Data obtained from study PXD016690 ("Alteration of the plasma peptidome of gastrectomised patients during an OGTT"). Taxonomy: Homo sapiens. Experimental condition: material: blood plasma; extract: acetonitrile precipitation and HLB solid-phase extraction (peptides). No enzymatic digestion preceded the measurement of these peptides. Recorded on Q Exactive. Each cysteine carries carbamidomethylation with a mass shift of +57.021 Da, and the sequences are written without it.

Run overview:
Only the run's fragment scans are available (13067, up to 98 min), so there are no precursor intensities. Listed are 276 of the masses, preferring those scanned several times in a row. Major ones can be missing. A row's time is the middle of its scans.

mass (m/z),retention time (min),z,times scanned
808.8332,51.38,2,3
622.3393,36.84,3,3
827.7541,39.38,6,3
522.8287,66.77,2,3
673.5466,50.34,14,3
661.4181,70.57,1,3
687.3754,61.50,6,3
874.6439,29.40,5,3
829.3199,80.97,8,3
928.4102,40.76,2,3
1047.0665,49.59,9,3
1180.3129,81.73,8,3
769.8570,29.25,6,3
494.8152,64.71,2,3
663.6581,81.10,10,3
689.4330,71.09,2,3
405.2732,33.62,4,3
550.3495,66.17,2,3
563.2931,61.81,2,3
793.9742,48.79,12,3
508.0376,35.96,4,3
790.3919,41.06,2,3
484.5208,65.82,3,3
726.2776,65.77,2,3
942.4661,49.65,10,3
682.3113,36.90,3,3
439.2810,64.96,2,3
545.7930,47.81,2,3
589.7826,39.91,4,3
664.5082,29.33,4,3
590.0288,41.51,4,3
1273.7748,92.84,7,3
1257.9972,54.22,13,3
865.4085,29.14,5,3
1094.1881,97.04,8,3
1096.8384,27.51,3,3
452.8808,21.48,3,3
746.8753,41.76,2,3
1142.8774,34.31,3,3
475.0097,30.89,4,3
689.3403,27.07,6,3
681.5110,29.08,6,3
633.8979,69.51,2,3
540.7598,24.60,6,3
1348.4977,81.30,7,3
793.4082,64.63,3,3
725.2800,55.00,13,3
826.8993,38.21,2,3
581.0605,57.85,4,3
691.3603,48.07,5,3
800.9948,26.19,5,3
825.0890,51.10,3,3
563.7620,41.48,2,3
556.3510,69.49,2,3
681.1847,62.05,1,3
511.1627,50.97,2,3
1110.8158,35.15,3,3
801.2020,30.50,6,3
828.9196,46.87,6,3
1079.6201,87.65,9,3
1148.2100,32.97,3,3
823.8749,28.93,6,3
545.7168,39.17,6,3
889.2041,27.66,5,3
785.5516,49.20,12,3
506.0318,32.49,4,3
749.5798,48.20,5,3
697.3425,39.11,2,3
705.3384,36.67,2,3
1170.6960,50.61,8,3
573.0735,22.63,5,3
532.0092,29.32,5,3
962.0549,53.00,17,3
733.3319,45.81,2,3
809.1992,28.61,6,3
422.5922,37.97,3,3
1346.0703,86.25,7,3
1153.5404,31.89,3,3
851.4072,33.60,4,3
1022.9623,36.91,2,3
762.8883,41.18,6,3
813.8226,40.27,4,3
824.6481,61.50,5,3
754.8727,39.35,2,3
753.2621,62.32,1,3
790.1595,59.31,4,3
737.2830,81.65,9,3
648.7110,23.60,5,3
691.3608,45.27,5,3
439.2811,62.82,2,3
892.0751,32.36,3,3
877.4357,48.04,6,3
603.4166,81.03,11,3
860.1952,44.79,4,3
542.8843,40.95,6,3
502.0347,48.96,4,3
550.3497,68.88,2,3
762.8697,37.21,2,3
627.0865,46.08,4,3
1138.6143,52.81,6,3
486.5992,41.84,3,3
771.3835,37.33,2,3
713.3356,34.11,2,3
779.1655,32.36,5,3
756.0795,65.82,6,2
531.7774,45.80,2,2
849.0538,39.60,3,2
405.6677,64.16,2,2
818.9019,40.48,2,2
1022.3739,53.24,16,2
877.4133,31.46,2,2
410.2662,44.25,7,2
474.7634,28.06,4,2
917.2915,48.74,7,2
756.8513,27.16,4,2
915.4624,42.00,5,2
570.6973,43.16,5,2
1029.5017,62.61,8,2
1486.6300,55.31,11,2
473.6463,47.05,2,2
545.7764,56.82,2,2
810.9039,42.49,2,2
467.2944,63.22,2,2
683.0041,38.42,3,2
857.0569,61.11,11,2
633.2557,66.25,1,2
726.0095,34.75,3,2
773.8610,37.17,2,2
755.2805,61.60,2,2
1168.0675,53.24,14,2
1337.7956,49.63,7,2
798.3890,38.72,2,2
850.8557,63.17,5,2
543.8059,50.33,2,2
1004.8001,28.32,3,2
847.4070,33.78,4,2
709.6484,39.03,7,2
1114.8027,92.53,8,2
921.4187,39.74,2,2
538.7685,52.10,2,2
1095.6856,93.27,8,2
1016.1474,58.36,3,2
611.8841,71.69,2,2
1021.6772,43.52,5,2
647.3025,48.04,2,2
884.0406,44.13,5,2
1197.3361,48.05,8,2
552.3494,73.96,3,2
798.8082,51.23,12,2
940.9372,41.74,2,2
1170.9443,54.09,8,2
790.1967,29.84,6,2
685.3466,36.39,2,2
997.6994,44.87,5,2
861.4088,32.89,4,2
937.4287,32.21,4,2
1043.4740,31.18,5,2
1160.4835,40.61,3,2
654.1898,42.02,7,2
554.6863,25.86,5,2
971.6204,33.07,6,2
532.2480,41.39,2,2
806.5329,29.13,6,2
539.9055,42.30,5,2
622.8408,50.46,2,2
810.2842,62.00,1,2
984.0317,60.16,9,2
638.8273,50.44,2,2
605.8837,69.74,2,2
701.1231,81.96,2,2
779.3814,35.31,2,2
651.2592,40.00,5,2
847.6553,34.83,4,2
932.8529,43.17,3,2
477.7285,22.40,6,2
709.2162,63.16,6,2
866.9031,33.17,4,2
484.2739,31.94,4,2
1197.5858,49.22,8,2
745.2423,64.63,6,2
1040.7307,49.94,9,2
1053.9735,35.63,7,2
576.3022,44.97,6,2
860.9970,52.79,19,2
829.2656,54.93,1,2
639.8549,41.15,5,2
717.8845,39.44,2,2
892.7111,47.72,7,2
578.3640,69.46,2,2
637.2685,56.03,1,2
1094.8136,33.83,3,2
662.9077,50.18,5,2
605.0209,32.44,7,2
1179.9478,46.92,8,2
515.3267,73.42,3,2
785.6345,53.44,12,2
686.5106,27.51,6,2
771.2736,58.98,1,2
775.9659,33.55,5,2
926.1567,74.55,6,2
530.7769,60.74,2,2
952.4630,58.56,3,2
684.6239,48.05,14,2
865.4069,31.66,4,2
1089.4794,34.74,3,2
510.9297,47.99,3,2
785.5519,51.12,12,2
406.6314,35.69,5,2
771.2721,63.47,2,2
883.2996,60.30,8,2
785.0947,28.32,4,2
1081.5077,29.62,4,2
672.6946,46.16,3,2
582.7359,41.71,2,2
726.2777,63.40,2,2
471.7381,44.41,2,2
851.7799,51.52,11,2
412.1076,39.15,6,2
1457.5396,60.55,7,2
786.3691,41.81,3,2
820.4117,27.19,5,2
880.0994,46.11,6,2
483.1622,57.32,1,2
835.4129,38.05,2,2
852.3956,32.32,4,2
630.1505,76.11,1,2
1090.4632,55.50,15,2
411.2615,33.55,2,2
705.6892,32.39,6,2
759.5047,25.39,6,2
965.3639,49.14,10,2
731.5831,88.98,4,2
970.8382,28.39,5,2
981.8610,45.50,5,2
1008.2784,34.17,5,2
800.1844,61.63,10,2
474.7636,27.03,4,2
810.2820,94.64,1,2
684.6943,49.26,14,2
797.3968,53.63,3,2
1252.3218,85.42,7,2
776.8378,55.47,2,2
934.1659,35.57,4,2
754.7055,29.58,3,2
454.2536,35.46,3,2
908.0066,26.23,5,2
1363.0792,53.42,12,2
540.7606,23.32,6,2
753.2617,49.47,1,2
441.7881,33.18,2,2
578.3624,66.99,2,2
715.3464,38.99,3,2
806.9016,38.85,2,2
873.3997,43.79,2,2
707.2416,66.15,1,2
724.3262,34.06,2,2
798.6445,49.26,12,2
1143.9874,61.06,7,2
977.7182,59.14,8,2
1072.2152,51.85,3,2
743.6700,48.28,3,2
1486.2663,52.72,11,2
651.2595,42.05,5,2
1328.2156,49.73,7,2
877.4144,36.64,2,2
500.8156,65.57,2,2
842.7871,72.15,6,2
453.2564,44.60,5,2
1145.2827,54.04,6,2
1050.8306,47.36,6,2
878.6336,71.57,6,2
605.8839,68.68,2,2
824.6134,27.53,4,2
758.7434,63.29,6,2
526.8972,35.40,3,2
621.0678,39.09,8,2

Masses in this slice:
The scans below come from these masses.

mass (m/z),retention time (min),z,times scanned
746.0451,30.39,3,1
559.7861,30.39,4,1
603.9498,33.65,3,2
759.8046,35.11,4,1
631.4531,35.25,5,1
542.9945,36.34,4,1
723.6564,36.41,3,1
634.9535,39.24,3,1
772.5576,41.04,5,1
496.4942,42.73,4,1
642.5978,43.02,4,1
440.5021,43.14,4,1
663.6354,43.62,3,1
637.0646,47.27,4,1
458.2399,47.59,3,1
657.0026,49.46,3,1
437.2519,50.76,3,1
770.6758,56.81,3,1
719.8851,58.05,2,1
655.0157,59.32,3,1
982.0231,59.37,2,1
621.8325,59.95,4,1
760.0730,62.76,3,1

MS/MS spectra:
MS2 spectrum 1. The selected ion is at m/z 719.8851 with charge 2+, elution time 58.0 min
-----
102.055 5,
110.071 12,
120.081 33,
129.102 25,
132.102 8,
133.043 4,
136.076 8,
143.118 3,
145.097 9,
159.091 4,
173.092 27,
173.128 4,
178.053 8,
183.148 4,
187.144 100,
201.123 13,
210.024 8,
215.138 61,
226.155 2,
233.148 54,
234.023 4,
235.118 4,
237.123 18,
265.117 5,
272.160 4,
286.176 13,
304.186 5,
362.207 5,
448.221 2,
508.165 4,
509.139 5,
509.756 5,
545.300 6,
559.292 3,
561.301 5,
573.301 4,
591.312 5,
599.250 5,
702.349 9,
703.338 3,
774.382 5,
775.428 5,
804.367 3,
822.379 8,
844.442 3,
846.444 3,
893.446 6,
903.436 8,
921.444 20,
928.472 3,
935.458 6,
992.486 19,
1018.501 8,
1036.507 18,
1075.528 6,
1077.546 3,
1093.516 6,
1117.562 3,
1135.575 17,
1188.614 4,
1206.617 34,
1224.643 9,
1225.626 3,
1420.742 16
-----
Fragment assignments: 132.102 = y1 +L | 233.148 = y2 +T | 304.186 = y3 +A | 1077.546 = y10 | 1224.643 = y11 +F | 215.138 = b2 +TL | 362.207 = b3 +F | 775.428 = b7 | 935.458 = b8 +C | 1036.507 = b9 +T | 1135.575 = b10 +V | 1206.617 = b11 +A | 286.176 = y3-H2O | 1018.501 = b9-H2O | 509.756 = b9-H2O^2+ | 1117.562 = b10-H2O | 559.292 = b10-H2O^2+ | 1188.614 = b11-H2O | 187.144 = a2 | 145.097 = internal AT-CO | 173.092 = internal AT | 173.128 = internal TV-CO | 201.123 = internal TV | 272.160 = internal TVA | 120.081 = F immonium | 133.043 = C(cam) immonium
Call: TLFGDKLCTVATL
P(correct): 0.99
Alternative assignments: none in contention

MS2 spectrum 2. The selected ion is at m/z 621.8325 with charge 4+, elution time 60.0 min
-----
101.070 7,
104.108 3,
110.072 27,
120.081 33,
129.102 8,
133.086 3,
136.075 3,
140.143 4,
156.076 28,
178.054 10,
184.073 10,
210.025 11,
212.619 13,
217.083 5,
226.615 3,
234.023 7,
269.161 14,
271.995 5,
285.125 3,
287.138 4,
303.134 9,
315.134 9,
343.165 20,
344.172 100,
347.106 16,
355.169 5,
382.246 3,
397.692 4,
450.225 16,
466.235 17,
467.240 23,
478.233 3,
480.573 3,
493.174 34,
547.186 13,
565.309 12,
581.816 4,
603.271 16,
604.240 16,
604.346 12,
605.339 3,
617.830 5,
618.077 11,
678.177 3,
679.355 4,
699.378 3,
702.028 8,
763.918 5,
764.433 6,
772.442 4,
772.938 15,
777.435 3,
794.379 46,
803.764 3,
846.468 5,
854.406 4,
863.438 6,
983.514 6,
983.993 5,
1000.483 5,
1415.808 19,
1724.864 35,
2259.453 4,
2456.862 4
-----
Fragment assignments: 156.076 = y1 +H | 269.161 = y2 +L | 382.246 = y3 +L | 1415.808 = y12 | 772.442 = y13^2+ +Q | 355.169 = b3 +(pyro)-QRS | 226.615 = b4^2+ +P | 565.309 = b5 +L | 679.355 = b6 +N | 794.379 = b7 +D | 397.692 = b7^2+ | 1724.864 = b15 | 983.514 = b17^2+ +LQ | 763.918 = y13-NH3^2+ | 101.070 = Q immonium | 110.072 = H immonium | 120.081 = F immonium
Call: (pyro)-QRSPLNDFQVLRGTELQHLLH
P(correct): 0.99
Alternative assignments: none in contention

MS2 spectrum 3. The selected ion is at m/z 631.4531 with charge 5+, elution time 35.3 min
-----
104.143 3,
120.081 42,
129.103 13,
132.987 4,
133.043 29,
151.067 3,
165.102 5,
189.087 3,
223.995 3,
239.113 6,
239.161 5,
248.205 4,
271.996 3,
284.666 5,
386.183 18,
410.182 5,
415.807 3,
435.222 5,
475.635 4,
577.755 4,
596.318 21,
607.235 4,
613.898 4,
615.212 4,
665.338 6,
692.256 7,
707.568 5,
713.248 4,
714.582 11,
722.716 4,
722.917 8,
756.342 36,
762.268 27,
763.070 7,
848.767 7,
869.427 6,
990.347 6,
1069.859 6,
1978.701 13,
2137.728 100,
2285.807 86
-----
Fragment assignments: 2137.728 = y16 | 713.248 = y16^3+ | 762.268 = y17^3+ +F | 239.113 = b2 +TH | 386.183 = b3 +F | 596.318 = b5 +PI | 756.342 = b6 +C | 869.427 = b7 +I | 435.222 = b7^2+ | 120.081 = F immonium | 133.043 = C(cam) immonium
Call: THFPICIFCCGCCHRSKCGM(ox)CCKT
P(correct): 0.85
Alternative assignments: none in contention

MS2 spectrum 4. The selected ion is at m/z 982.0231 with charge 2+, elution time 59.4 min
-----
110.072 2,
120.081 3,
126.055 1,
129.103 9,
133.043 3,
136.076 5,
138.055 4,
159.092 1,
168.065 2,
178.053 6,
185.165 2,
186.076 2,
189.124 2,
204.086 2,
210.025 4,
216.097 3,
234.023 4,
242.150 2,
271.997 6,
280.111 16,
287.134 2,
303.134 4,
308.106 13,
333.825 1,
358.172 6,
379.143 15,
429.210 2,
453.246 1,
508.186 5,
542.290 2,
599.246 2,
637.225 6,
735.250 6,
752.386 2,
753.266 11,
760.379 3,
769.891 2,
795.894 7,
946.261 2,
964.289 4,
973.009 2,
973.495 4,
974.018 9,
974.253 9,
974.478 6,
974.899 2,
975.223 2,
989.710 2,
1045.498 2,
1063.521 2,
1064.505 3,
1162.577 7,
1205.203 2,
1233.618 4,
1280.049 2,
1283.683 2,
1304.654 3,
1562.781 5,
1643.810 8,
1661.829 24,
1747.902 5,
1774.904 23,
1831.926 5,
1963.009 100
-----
Fragment assignments: 189.124 = y2 +GL | 308.106 = b2 +CF | 379.143 = b3 +A | 508.186 = b4 +E | 637.225 = b5 +E | 1063.521 = b9 | 1162.577 = b10 +V | 1233.618 = b11 +A | 1304.654 = b12 +A | 760.379 = b14^2+ +SQ | 795.894 = b15^2+ +A | 1661.829 = b16 +A | 1774.904 = b17 +L | 1831.926 = b18 +G | 1045.498 = b9-H2O | 1643.810 = b16-H2O | 133.043 = a1 | 280.111 = a2 | 973.009 = prec-H2O^2+ | 973.495 = prec-NH3^2+ | 1963.009 = prec | 242.150 = internal VAA | 287.134 = internal ASQ | 358.172 = internal AASQ | 120.081 = F immonium
Call: CFAEEGKKLVAASQAALGL
P(correct): 0.99
Alternative assignments: none in contention

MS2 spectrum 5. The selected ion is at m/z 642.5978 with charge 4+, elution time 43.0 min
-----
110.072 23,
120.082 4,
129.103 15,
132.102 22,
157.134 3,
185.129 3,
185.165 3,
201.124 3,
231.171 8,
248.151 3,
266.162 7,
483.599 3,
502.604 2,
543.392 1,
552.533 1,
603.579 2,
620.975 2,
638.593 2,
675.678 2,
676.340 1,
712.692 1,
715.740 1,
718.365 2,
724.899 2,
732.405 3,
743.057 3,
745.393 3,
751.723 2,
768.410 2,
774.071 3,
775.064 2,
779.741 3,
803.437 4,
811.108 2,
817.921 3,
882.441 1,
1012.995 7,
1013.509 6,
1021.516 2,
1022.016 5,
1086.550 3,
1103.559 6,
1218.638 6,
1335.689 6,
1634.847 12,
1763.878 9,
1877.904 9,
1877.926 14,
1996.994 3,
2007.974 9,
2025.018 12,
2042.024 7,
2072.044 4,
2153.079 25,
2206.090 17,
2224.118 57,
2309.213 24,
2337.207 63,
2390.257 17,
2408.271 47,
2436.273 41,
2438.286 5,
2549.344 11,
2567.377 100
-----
Fragment assignments: 132.102 = y1 +L | 231.171 = y2 +V | 543.392 = y5 +KAL | 266.162 = b2 +HK | 1335.689 = b11 | 724.899 = b12^2+ +L | 483.599 = b12^3+ | 502.604 = b13^3+ +G | 1634.847 = b14 +E | 817.921 = b14^2+ | 1763.878 = b15 +E | 882.441 = b15^2+ | 1877.926 = b16 +N | 2025.018 = b17 +F | 1012.995 = b17^2+ | 675.678 = b17^3+ | 2153.079 = b18 +K | 718.365 = b18^3+ | 2224.118 = b19 +A | 2337.207 = b20 +L | 779.741 = b20^3+ | 2436.273 = b21 +V | 1218.638 = b21^2+ | 803.437 = y14-NH3^2+ | 248.151 = b2-H2O | 2007.974 = b17-NH3 | 2206.090 = b19-H2O | 1103.559 = b19-H2O^2+ | 1996.994 = a17 | 2309.213 = a20 | 2408.271 = a21 | 2567.377 = prec | 157.134 = internal AL-CO | 185.129 = internal AL | 110.072 = H immonium | 120.082 = F immonium
Call: HKSEVAHRFKDLGEENFKALVL
P(correct): 0.98
Alternative assignments: none in contention

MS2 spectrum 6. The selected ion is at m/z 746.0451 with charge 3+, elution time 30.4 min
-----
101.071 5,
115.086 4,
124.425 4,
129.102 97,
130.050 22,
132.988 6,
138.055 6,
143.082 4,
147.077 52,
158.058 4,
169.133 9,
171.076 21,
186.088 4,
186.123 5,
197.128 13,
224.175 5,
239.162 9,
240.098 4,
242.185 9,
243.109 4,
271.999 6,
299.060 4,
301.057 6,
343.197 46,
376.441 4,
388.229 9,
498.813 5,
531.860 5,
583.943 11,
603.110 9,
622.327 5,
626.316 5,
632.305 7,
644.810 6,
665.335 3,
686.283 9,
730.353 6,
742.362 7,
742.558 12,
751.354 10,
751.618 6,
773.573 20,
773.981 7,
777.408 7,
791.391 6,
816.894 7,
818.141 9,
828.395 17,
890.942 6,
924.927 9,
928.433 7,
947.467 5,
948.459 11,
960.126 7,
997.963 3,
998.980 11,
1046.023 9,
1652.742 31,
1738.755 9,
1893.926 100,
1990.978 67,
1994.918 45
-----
Fragment assignments: 147.077 = y1 +Q | 343.197 = y3 +PV | 1994.918 = y18 | 997.963 = y18^2+ | 242.185 = b2 +KL | 828.395 = b7 | 1893.926 = b17 | 947.467 = b17^2+ | 1990.978 = b18 +P | 130.050 = y1-NH3 | 224.175 = b2-H2O | 169.133 = internal PV-CO | 186.088 = internal AN | 186.123 = internal GK | 197.128 = internal PV | 622.327 = internal PKNPAN | 686.283 = internal PECEAV | 101.071 = Q immonium
Call: KLPECEAVCGKPKNPANPVQ
P(correct): 0.90
Alternative assignments: none in contention

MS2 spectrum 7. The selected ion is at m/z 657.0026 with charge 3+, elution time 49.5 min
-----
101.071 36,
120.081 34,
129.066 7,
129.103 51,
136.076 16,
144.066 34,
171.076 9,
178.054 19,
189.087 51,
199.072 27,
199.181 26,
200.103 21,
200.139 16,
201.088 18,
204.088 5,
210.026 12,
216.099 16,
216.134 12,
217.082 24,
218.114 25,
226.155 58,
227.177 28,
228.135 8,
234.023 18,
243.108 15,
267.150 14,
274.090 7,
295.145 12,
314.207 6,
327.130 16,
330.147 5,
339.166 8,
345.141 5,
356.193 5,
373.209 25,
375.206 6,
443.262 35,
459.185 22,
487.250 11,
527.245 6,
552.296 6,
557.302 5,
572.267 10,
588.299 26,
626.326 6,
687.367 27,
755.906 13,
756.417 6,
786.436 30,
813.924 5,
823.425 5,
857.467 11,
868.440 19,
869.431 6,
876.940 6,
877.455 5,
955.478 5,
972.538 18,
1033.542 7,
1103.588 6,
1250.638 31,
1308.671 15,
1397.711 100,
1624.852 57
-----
Fragment assignments: 218.114 = y2 +QA | 443.262 = y4 +PK | 557.302 = y5 +N | 972.538 = y9 | 1103.588 = y10 +M | 552.296 = y10^2+ | 1250.638 = y11 +F | 1397.711 = y12 +F | 755.906 = y13^2+ +I | 1624.852 = y14 +N | 217.082 = b2 +DT | 345.141 = b3 +Q | 459.185 = b4 +N | 572.267 = b5 +I | 200.103 = y2-H2O | 201.088 = y2-NH3 | 868.440 = y15-NH3^2+ | 199.072 = b2-H2O | 327.130 = b3-H2O | 189.087 = a2 | 200.139 = internal NI-CO | 216.099 = internal TN | 216.134 = internal SK | 226.155 = internal PK | 228.135 = internal NI | 243.108 = internal QN | 267.150 = internal FF-CO | 295.145 = internal FF | 356.193 = internal QNI | 375.206 = internal NIF | 101.071 = Q immonium | 120.081 = F immonium
Call: DTQNIFFMSKVTNPKQA
P(correct): 0.99
Alternative assignments: none in contention

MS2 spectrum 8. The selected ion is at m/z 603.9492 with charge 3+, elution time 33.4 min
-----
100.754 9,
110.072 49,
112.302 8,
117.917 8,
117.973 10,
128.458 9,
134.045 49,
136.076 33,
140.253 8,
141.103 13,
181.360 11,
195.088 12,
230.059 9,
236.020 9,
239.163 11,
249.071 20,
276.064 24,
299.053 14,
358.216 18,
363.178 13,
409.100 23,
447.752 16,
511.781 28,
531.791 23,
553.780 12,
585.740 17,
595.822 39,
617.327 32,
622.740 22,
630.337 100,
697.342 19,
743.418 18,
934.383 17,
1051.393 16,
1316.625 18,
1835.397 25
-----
Fragment assignments: 134.045 = y1 +D | 249.071 = y2 +D | 409.100 = y3 +C | 363.178 = b4 | 630.337 = b7 +PGL | 743.418 = b8 +I | 531.791 = b10^2+ +YR | 595.822 = b11^2+ +Q | 141.103 = a2 | 195.088 = internal HG | 276.064 = internal CD | 110.072 = H immonium | 136.076 = Y immonium
Call: APHGPGLIYRQPNCDD
P(correct): 0.99
Alternative assignments: none in contention

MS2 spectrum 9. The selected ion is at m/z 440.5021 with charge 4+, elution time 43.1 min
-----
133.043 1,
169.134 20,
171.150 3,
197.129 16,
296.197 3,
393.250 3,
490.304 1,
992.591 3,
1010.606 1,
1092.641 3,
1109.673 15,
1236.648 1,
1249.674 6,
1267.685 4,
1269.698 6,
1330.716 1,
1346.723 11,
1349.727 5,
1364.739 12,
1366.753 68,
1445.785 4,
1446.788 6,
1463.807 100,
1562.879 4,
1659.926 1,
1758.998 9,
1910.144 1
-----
Fragment assignments: 1109.673 = y9 | 1269.698 = y10 +C | 1463.807 = y12 +PP | 1562.879 = y13 +V | 197.129 = b2 +PV | 296.197 = b3 +V | 393.250 = b4 +P | 490.304 = b5 +P | 1366.753 = b12 | 1092.641 = y9-NH3 | 1446.788 = y12-NH3 | 1349.727 = b12-NH3 | 169.134 = a2 | 1758.998 = prec | 133.043 = C(cam) immonium
Call: PVVPPCPGRIRHFKV
P(correct): 0.90
Alternative assignments: none in contention

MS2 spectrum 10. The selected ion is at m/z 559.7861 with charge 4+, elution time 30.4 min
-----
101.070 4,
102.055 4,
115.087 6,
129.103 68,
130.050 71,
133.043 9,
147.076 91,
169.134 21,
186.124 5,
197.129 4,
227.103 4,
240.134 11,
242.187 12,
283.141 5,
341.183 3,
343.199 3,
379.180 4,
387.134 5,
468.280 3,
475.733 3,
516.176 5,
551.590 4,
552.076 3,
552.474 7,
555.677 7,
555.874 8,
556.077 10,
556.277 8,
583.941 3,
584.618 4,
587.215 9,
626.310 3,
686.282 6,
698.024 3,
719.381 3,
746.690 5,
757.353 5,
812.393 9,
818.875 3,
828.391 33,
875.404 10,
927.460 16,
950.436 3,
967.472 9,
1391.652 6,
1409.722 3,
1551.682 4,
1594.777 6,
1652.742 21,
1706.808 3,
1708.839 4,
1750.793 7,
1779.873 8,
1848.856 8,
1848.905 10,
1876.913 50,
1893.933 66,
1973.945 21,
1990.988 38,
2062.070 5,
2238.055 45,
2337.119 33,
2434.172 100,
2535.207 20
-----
The same neutral mass as scan 6, at another charge and at about the same time. Shared peaks include scan 6's b2, b7, b17, b18, y1 and y3.
Fragment assignments: 147.076 = y1 +Q | 343.199 = y3 +PV | 242.187 = b2 +KL | 468.280 = b4 +PE | 757.353 = b6 +CE | 379.180 = b6^2+ | 828.391 = b7 +A | 927.460 = b8 +V | 1708.839 = b15 | 1779.873 = b16 +A | 1893.933 = b17 +N | 1990.988 = b18 +P | 130.050 = y1-NH3 | 1594.777 = b14-NH3 | 1876.913 = b17-NH3 | 1973.945 = b18-NH3 | 169.134 = internal PV-CO | 186.124 = internal GK | 197.129 = internal PV | 227.103 = internal PE | 283.141 = internal NPA | 387.134 = internal PEC | 516.176 = internal PECE | 587.215 = internal PECEA | 686.282 = internal PECEAV | 101.070 = Q immonium | 102.055 = E immonium | 133.043 = C(cam) immonium
Call: KLPECEAVCGKPKNPANPVQ
P(correct): 0.99
Alternative assignments: none in contention

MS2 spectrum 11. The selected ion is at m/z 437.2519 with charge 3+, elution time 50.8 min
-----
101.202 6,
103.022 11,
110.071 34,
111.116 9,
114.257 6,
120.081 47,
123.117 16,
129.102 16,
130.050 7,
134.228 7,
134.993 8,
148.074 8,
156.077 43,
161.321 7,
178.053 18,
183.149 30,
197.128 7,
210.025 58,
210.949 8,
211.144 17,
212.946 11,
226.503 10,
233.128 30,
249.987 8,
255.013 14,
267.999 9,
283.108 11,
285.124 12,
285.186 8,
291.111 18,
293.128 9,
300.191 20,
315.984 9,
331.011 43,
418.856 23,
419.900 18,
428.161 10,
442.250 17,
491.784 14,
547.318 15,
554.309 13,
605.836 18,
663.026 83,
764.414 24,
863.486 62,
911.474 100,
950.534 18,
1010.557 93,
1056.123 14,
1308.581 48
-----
Fragment assignments: 300.191 = y3 +PLA | 605.836 = y10^2+ | 197.128 = b2 +VP | 863.486 = b7 | 1010.557 = b8 +F | 554.309 = b9^2+ +P | 764.414 = internal PYPRIH | 110.071 = H immonium | 120.081 = F immonium
Call: VPYPRIHFPLA
P(correct): 0.90
Alternative assignments: none in contention

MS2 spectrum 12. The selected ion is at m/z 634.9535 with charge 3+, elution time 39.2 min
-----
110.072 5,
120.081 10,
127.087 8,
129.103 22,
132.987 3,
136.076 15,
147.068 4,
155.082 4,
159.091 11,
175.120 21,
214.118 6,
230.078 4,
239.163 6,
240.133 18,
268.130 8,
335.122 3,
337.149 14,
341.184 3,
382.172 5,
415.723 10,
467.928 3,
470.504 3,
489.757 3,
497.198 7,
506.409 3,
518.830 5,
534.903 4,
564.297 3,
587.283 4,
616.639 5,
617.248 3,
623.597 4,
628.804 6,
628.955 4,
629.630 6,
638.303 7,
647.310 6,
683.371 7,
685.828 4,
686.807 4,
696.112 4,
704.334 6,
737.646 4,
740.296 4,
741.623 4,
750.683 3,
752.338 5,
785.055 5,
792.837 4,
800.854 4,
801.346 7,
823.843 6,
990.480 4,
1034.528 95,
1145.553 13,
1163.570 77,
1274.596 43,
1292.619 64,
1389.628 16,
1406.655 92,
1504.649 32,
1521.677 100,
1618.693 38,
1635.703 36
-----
Fragment assignments: 175.120 = y1 +R | 683.371 = y6 | 415.723 = y7^2+ +F | 1034.528 = y9 +GF | 1163.570 = y10 +E | 1292.619 = y11 +E | 1406.655 = y12 +N | 1521.677 = y13 +D | 1635.703 = y14 +N | 268.130 = b3 +(pyro)-QGV | 382.172 = b4 +N | 497.198 = b5 +D | 740.296 = b7 +NE | 1145.553 = y10-H2O | 1274.596 = y11-H2O | 638.303 = y11-NH3^2+ | 1389.628 = y12-NH3 | 1504.649 = y13-NH3 | 752.338 = y13-H2O^2+ | 1618.693 = y14-NH3 | 240.133 = a3 | 628.955 = prec-H2O^3+ | 214.118 = internal VN | 230.078 = internal ND | 110.072 = H immonium | 120.081 = F immonium
Call: (pyro)-QGVNDNEEGFFSARGHR
P(correct): 0.99
Alternative assignments: none in contention

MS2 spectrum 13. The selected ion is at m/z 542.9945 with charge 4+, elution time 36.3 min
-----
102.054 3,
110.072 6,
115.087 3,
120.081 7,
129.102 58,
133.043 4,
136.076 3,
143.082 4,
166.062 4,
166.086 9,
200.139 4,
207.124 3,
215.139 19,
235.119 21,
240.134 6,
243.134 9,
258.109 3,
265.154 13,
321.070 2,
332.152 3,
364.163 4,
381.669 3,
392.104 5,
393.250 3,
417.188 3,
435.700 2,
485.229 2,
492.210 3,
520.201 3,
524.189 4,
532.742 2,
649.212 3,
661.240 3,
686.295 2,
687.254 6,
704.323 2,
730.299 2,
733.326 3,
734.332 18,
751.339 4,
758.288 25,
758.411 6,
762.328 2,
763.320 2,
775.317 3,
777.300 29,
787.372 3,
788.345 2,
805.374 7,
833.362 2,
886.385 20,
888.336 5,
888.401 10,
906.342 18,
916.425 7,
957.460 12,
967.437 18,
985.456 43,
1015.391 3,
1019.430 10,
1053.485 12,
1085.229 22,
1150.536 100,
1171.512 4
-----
Fragment assignments: 166.086 = y1 +F | 265.154 = y2 +V | 393.250 = y3 +K | 916.425 = y7 | 1053.485 = y8 +H | 1150.536 = y9 +P | 704.323 = y12^2+ +AAD | 243.134 = b2 +LE | 762.328 = b6 | 381.669 = b6^2+ | 833.362 = b7 +A | 417.188 = b7^2+ | 1019.430 = b9 +AD | 886.385 = b8-H2O | 215.139 = a2 | 734.332 = a6 | 805.374 = a7 | 258.109 = internal AAD | 364.163 = internal PHE | 392.104 = internal CCA | 520.201 = internal KCCA | 524.189 = internal PHEC | 687.254 = internal PHECY | 102.054 = E immonium | 110.072 = H immonium | 120.081 = F immonium | 133.043 = C(cam) immonium | 136.076 = Y immonium
Call: LEKCCAAADPHECYAKVF
P(correct): 0.99
Alternative assignments: none in contention

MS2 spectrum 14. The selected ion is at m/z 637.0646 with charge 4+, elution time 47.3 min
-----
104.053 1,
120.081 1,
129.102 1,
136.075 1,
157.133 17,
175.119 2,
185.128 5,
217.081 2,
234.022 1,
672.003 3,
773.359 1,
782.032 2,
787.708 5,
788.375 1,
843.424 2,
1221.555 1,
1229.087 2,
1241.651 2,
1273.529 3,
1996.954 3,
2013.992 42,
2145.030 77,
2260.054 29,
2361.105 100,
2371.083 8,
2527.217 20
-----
Fragment assignments: 175.119 = y1 +R | 843.424 = y8 | 1241.651 = y11 +LER | 2013.992 = y17 | 672.003 = y17^3+ | 2145.030 = y18 +M | 2260.054 = y19 +D | 2361.105 = y20 +T | 787.708 = y20^3+ | 185.128 = b2 +AL | 1996.954 = y17-NH3 | 1229.087 = y21-NH3^2+ | 157.133 = a2 | 217.081 = internal TD | 104.053 = M immonium
Call: ALTDMPQMRMELERPGGNEITR
P(correct): 0.90
Alternative assignments: none in contention

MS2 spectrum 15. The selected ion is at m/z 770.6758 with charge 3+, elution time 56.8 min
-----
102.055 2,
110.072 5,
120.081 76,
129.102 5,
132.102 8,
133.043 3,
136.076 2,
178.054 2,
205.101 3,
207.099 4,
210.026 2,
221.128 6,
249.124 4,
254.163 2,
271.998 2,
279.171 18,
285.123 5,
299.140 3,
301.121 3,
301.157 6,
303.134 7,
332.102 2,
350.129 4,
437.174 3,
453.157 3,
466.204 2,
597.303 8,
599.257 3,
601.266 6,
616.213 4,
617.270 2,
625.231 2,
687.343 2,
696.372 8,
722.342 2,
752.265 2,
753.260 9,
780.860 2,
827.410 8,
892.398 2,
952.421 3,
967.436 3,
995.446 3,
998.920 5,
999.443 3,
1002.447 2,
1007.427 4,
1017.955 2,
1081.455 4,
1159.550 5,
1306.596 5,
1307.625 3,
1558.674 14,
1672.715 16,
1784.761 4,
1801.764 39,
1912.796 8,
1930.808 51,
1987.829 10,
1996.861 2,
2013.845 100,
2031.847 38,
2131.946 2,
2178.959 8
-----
Fragment assignments: 132.102 = y1 +L | 279.171 = y2 +F | 254.163 = b2 +RP | 597.303 = b5 +EVD | 696.372 = b6 +V | 827.410 = b7 +M | 1306.596 = b11 | 722.342 = b12^2+ +H | 1558.674 = b13 +D | 1672.715 = b14 +N | 1801.764 = b15 +E | 1930.808 = b16 +E | 2031.847 = b17 +T | 2178.959 = b18 +F | 1784.761 = b15-NH3 | 1912.796 = b16-H2O | 2013.845 = b17-H2O | 1007.427 = b17-H2O^2+ | 1081.455 = b18-NH3^2+ | 221.128 = internal TF-CO | 249.124 = internal TF | 102.055 = E immonium | 110.072 = H immonium | 120.081 = F immonium | 133.043 = C(cam) immonium
Call: RPEVDVMCTAFHDNEETFL
P(correct): 0.99
Alternative assignments: none in contention

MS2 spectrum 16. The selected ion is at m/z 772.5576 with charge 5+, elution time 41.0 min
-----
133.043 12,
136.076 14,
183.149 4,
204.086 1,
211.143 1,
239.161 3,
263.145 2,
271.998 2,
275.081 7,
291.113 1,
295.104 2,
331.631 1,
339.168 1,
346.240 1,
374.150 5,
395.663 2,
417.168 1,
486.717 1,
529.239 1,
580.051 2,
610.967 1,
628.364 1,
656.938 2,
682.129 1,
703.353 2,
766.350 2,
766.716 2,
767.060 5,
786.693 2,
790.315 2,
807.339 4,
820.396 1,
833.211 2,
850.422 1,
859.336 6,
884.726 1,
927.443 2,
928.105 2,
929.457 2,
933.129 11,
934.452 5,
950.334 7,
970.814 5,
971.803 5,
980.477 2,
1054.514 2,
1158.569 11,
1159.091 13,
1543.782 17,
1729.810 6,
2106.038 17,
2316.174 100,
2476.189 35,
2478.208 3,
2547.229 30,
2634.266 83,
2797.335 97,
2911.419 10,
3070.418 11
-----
Fragment assignments: nothing assigned
Call: no confident match

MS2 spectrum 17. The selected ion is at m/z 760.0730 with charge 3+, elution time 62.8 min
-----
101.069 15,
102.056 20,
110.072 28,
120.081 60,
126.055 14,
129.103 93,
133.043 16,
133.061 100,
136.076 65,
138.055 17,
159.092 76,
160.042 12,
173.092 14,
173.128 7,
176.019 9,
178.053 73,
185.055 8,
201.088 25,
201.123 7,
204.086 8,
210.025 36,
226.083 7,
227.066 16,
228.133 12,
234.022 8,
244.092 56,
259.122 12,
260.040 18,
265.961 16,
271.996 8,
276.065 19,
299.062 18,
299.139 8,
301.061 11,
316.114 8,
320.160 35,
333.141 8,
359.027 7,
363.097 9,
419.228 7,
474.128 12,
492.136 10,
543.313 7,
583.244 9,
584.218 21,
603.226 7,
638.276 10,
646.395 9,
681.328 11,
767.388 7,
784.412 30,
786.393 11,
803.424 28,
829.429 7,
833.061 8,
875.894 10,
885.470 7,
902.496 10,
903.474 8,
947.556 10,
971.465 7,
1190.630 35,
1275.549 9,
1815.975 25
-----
Fragment assignments: 133.061 = y1 +N | 333.141 = y3 +AE | 803.424 = y7 | 902.496 = y8 +V | 320.160 = b3 +GVY | 419.228 = b4 +V | 646.395 = b6 +KV | 947.556 = b9 +TSI | 1190.630 = b11 +QD | 244.092 = y2-H2O | 316.114 = y3-NH3 | 786.393 = y7-NH3 | 885.470 = y8-NH3 | 1815.975 = b16-NH3 | 129.103 = a2 | 173.092 = internal AE-CO | 173.128 = internal VT-CO | 201.088 = internal AE | 201.123 = internal VT | 228.133 = internal VQ | 102.056 = E immonium | 136.076 = Y immonium | 159.092 = W immonium
Call: GVYVKVTSIQDWVQKTIAEN
P(correct): 0.90
Alternative assignments: none in contention

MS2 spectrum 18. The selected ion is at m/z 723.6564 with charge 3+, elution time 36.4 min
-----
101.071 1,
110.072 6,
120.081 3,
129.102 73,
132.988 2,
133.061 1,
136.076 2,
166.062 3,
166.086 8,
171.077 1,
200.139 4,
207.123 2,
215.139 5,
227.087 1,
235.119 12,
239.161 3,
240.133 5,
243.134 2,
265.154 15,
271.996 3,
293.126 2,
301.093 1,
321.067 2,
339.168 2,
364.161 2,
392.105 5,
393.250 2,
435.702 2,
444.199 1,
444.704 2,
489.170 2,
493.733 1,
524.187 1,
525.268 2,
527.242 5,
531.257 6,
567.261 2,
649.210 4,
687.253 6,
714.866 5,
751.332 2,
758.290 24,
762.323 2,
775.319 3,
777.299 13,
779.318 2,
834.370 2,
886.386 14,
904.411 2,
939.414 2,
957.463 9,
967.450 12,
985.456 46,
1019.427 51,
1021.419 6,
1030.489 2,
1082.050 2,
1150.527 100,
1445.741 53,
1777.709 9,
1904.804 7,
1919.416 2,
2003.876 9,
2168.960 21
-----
The same neutral mass as scan 13, in a different charge state and at about the same time. Recurring here: scan 13's b2, b6, b9, y1, y2, y3 and y9.
Fragment assignments: 166.086 = y1 +F | 265.154 = y2 +V | 393.250 = y3 +K | 527.242 = y8^2+ | 1150.527 = y9 +P | 243.134 = b2 +LE | 531.257 = b4 +KC | 762.323 = b6 +CA | 904.411 = b8 +AA | 1019.427 = b9 +D | 1904.804 = b16 | 2003.876 = b17 +V | 567.261 = y9-NH3^2+ | 886.386 = b8-H2O | 215.139 = a2 | 2168.960 = prec | 200.139 = internal AK | 207.123 = internal PH-CO | 235.119 = internal PH | 321.067 = internal CC | 364.161 = internal PHE | 392.105 = internal CCA | 687.253 = internal PHECY | 758.290 = internal PHECYA | 110.072 = H immonium | 120.081 = F immonium | 136.076 = Y immonium
Call: LEKCCAAADPHECYAKVF
P(correct): 0.99
Alternative assignments: none in contention

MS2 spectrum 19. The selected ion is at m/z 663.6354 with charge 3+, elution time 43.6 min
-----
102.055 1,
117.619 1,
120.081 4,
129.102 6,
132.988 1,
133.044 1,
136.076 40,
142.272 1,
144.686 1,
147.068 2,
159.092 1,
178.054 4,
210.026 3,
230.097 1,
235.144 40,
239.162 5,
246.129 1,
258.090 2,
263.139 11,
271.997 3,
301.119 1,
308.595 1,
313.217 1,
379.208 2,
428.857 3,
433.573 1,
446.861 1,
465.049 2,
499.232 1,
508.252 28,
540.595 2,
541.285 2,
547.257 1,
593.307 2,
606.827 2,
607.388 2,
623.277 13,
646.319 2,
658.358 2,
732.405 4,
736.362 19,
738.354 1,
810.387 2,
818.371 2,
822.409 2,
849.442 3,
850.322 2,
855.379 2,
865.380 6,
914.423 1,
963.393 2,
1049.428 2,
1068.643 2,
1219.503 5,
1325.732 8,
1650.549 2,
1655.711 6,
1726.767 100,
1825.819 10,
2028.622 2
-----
Fragment assignments: 379.208 = y3 +RFG | 508.252 = y4 +E | 623.277 = y5 +D | 736.362 = y6 +L | 849.442 = y7 +I | 1655.711 = y13 | 1726.767 = y14 +A | 1825.819 = y15 +V | 263.139 = b2 +YV | 855.379 = y14-NH3^2+ | 963.393 = b8-NH3 | 235.144 = a2 | 102.055 = E immonium | 120.081 = F immonium | 133.044 = C(cam) immonium | 136.076 = Y immonium
Call: YVATRDNCCILDERFG
P(correct): 0.99
Alternative assignments: none in contention

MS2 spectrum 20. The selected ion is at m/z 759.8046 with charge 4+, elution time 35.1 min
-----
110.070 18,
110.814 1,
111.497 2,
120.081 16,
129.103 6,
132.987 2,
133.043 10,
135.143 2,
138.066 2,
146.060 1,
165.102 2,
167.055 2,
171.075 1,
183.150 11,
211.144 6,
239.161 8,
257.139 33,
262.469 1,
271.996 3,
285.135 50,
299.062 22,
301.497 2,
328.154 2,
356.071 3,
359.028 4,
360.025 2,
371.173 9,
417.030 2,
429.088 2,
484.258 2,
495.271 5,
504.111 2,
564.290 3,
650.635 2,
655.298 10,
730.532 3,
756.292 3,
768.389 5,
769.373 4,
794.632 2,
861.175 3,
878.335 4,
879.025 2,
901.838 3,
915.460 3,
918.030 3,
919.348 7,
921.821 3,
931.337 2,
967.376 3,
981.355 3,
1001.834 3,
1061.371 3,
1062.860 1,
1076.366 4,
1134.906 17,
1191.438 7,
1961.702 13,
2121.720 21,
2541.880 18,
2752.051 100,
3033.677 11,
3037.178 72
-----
Fragment assignments: 756.292 = y6 | 1961.702 = y15 | 981.355 = y15^2+ | 2121.720 = y16 +C | 1061.371 = y16^2+ | 1134.906 = y17^2+ +F | 1191.438 = y18^2+ +I | 794.632 = y18^3+ | 2541.880 = y19 +C | 2752.051 = y21 +PI | 918.030 = y21^3+ | 285.135 = b2 +HF | 495.271 = b4 +PI | 655.298 = b5 +C | 328.154 = b5^2+ | 768.389 = b6 +I | 915.460 = b7 +F | 257.139 = a2 | 183.150 = internal PI-CO | 211.144 = internal PI | 371.173 = internal PIC | 484.258 = internal PICI | 110.070 = H immonium | 120.081 = F immonium | 133.043 = C(cam) immonium
Call: HFPICIFCCGCCHRSKCGMCCKT
P(correct): 0.90
Alternative assignments: none in contention

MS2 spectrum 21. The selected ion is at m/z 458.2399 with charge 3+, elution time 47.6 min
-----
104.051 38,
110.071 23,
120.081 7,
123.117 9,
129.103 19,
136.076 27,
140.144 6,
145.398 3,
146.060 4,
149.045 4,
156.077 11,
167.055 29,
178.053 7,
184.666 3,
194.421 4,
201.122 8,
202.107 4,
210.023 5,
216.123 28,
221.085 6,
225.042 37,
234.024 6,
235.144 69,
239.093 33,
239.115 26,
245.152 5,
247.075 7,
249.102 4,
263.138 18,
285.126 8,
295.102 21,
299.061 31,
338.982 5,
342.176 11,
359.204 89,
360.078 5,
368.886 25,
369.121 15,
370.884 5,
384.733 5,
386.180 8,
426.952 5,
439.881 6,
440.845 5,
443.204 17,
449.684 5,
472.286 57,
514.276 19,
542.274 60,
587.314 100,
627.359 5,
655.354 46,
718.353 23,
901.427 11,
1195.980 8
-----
Fragment assignments: 359.204 = y3 +PRS | 472.286 = y4 +L | 587.314 = y5 +D | 718.353 = y6 +M | 239.115 = b2 +TH | 386.180 = b3 +F | 443.204 = b4 +G | 542.274 = b5 +V | 655.354 = b6 +L | 901.427 = b8 +MD | 342.176 = y3-NH3 | 514.276 = a5 | 627.359 = a6 | 247.075 = internal MD | 104.051 = M immonium | 110.071 = H immonium | 120.081 = F immonium
Call: THFGVLMDLPRS
P(correct): 0.99
Alternative assignments: none in contention

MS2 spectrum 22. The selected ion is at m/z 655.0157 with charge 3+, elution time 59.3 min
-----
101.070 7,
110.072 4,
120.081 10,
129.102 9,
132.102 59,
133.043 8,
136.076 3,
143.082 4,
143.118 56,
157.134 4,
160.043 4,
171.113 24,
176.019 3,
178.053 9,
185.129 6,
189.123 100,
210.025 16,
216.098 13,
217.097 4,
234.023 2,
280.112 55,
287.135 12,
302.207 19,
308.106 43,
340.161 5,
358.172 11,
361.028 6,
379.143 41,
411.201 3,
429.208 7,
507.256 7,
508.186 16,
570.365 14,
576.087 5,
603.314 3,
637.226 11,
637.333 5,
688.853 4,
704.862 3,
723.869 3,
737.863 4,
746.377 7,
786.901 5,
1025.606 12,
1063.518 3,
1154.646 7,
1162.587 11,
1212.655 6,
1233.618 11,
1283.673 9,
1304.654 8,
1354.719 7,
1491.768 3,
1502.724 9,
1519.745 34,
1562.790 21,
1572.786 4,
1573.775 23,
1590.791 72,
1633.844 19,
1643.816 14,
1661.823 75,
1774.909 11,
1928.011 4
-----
The same neutral mass as scan 4, at another charge and at about the same time. Shared peaks include that scan's b5, b9, b10, b11, b12, b16, b17 and y2.
Fragment assignments: 132.102 = y1 +L | 189.123 = y2 +G | 302.207 = y3 +L | 308.106 = b2 +CF | 379.143 = b3 +A | 508.186 = b4 +E | 637.226 = b5 +E | 1063.518 = b9 | 1162.587 = b10 +V | 1233.618 = b11 +A | 1304.654 = b12 +A | 1519.745 = b14 +SQ | 1590.791 = b15 +A | 1661.823 = b16 +A | 1774.909 = b17 +L | 171.113 = y2-H2O | 1502.724 = b14-NH3 | 1572.786 = b15-H2O | 1573.775 = b15-NH3 | 786.901 = b15-H2O^2+ | 1643.816 = b16-H2O | 133.043 = a1 | 280.112 = a2 | 1562.790 = a15 | 143.082 = internal AA | 157.134 = internal AL-CO | 185.129 = internal AL | 216.098 = internal SQ | 287.135 = internal ASQ | 358.172 = internal AASQ | 101.070 = Q immonium | 120.081 = F immonium
Call: CFAEEGKKLVAASQAALGL
P(correct): 0.99
Alternative assignments: none in contention

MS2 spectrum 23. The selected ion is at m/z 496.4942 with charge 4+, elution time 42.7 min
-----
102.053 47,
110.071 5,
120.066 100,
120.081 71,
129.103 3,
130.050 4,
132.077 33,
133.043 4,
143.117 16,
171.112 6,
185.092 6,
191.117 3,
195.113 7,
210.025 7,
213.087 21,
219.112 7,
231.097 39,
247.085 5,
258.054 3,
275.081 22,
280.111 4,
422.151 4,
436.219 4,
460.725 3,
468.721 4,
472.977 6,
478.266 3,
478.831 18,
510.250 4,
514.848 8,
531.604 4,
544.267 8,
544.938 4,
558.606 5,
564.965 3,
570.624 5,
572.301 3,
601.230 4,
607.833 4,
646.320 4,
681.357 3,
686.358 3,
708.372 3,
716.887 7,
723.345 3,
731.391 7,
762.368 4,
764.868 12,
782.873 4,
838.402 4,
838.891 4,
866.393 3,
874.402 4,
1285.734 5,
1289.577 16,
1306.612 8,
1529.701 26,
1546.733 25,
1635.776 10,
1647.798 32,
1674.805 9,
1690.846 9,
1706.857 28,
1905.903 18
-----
Fragment assignments: 120.066 = y1 +T | 275.081 = b2 +NC | 422.151 = b3 +F | 762.368 = b6 +AIR | 1289.577 = b10 | 782.873 = b12^2+ +KF | 1635.776 = b13 +A | 102.053 = y1-H2O | 231.097 = y2-H2O | 258.054 = b2-NH3 | 1546.733 = b12-H2O | 247.085 = a2 | 143.117 = internal AV-CO | 171.112 = internal AV | 191.117 = internal FA-CO | 219.112 = internal FA | 110.071 = H immonium | 120.081 = F immonium | 133.043 = C(cam) immonium
Call: NCFAIRHFENKFAVET
P(correct): 0.90
Alternative assignments: none in contention

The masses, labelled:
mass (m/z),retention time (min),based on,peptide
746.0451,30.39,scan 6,KLPECEAVCGKPKNPANPVQ
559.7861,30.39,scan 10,KLPECEAVCGKPKNPANPVQ
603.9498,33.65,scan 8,APHGPGLIYRQPNCDD
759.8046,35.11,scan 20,HFPICIFCCGCCHRSKCGMCCKT
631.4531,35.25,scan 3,THFPICIFCCGCCHRSKCGM(ox)CCKT
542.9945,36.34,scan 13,LEKCCAAADPHECYAKVF
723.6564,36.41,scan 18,LEKCCAAADPHECYAKVF
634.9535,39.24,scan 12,(pyro)-QGVNDNEEGFFSARGHR
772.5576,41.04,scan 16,no label
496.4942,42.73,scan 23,NCFAIRHFENKFAVET
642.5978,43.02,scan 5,HKSEVAHRFKDLGEENFKALVL
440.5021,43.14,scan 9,PVVPPCPGRIRHFKV
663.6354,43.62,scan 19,YVATRDNCCILDERFG
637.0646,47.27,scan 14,ALTDMPQMRMELERPGGNEITR
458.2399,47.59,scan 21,THFGVLMDLPRS
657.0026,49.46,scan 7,DTQNIFFMSKVTNPKQA
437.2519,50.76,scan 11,VPYPRIHFPLA
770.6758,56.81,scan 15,RPEVDVMCTAFHDNEETFL
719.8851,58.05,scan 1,TLFGDKLCTVATL
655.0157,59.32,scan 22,CFAEEGKKLVAASQAALGL
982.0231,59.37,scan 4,CFAEEGKKLVAASQAALGL
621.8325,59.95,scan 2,(pyro)-QRSPLNDFQVLRGTELQHLLH
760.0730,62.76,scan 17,GVYVKVTSIQDWVQKTIAEN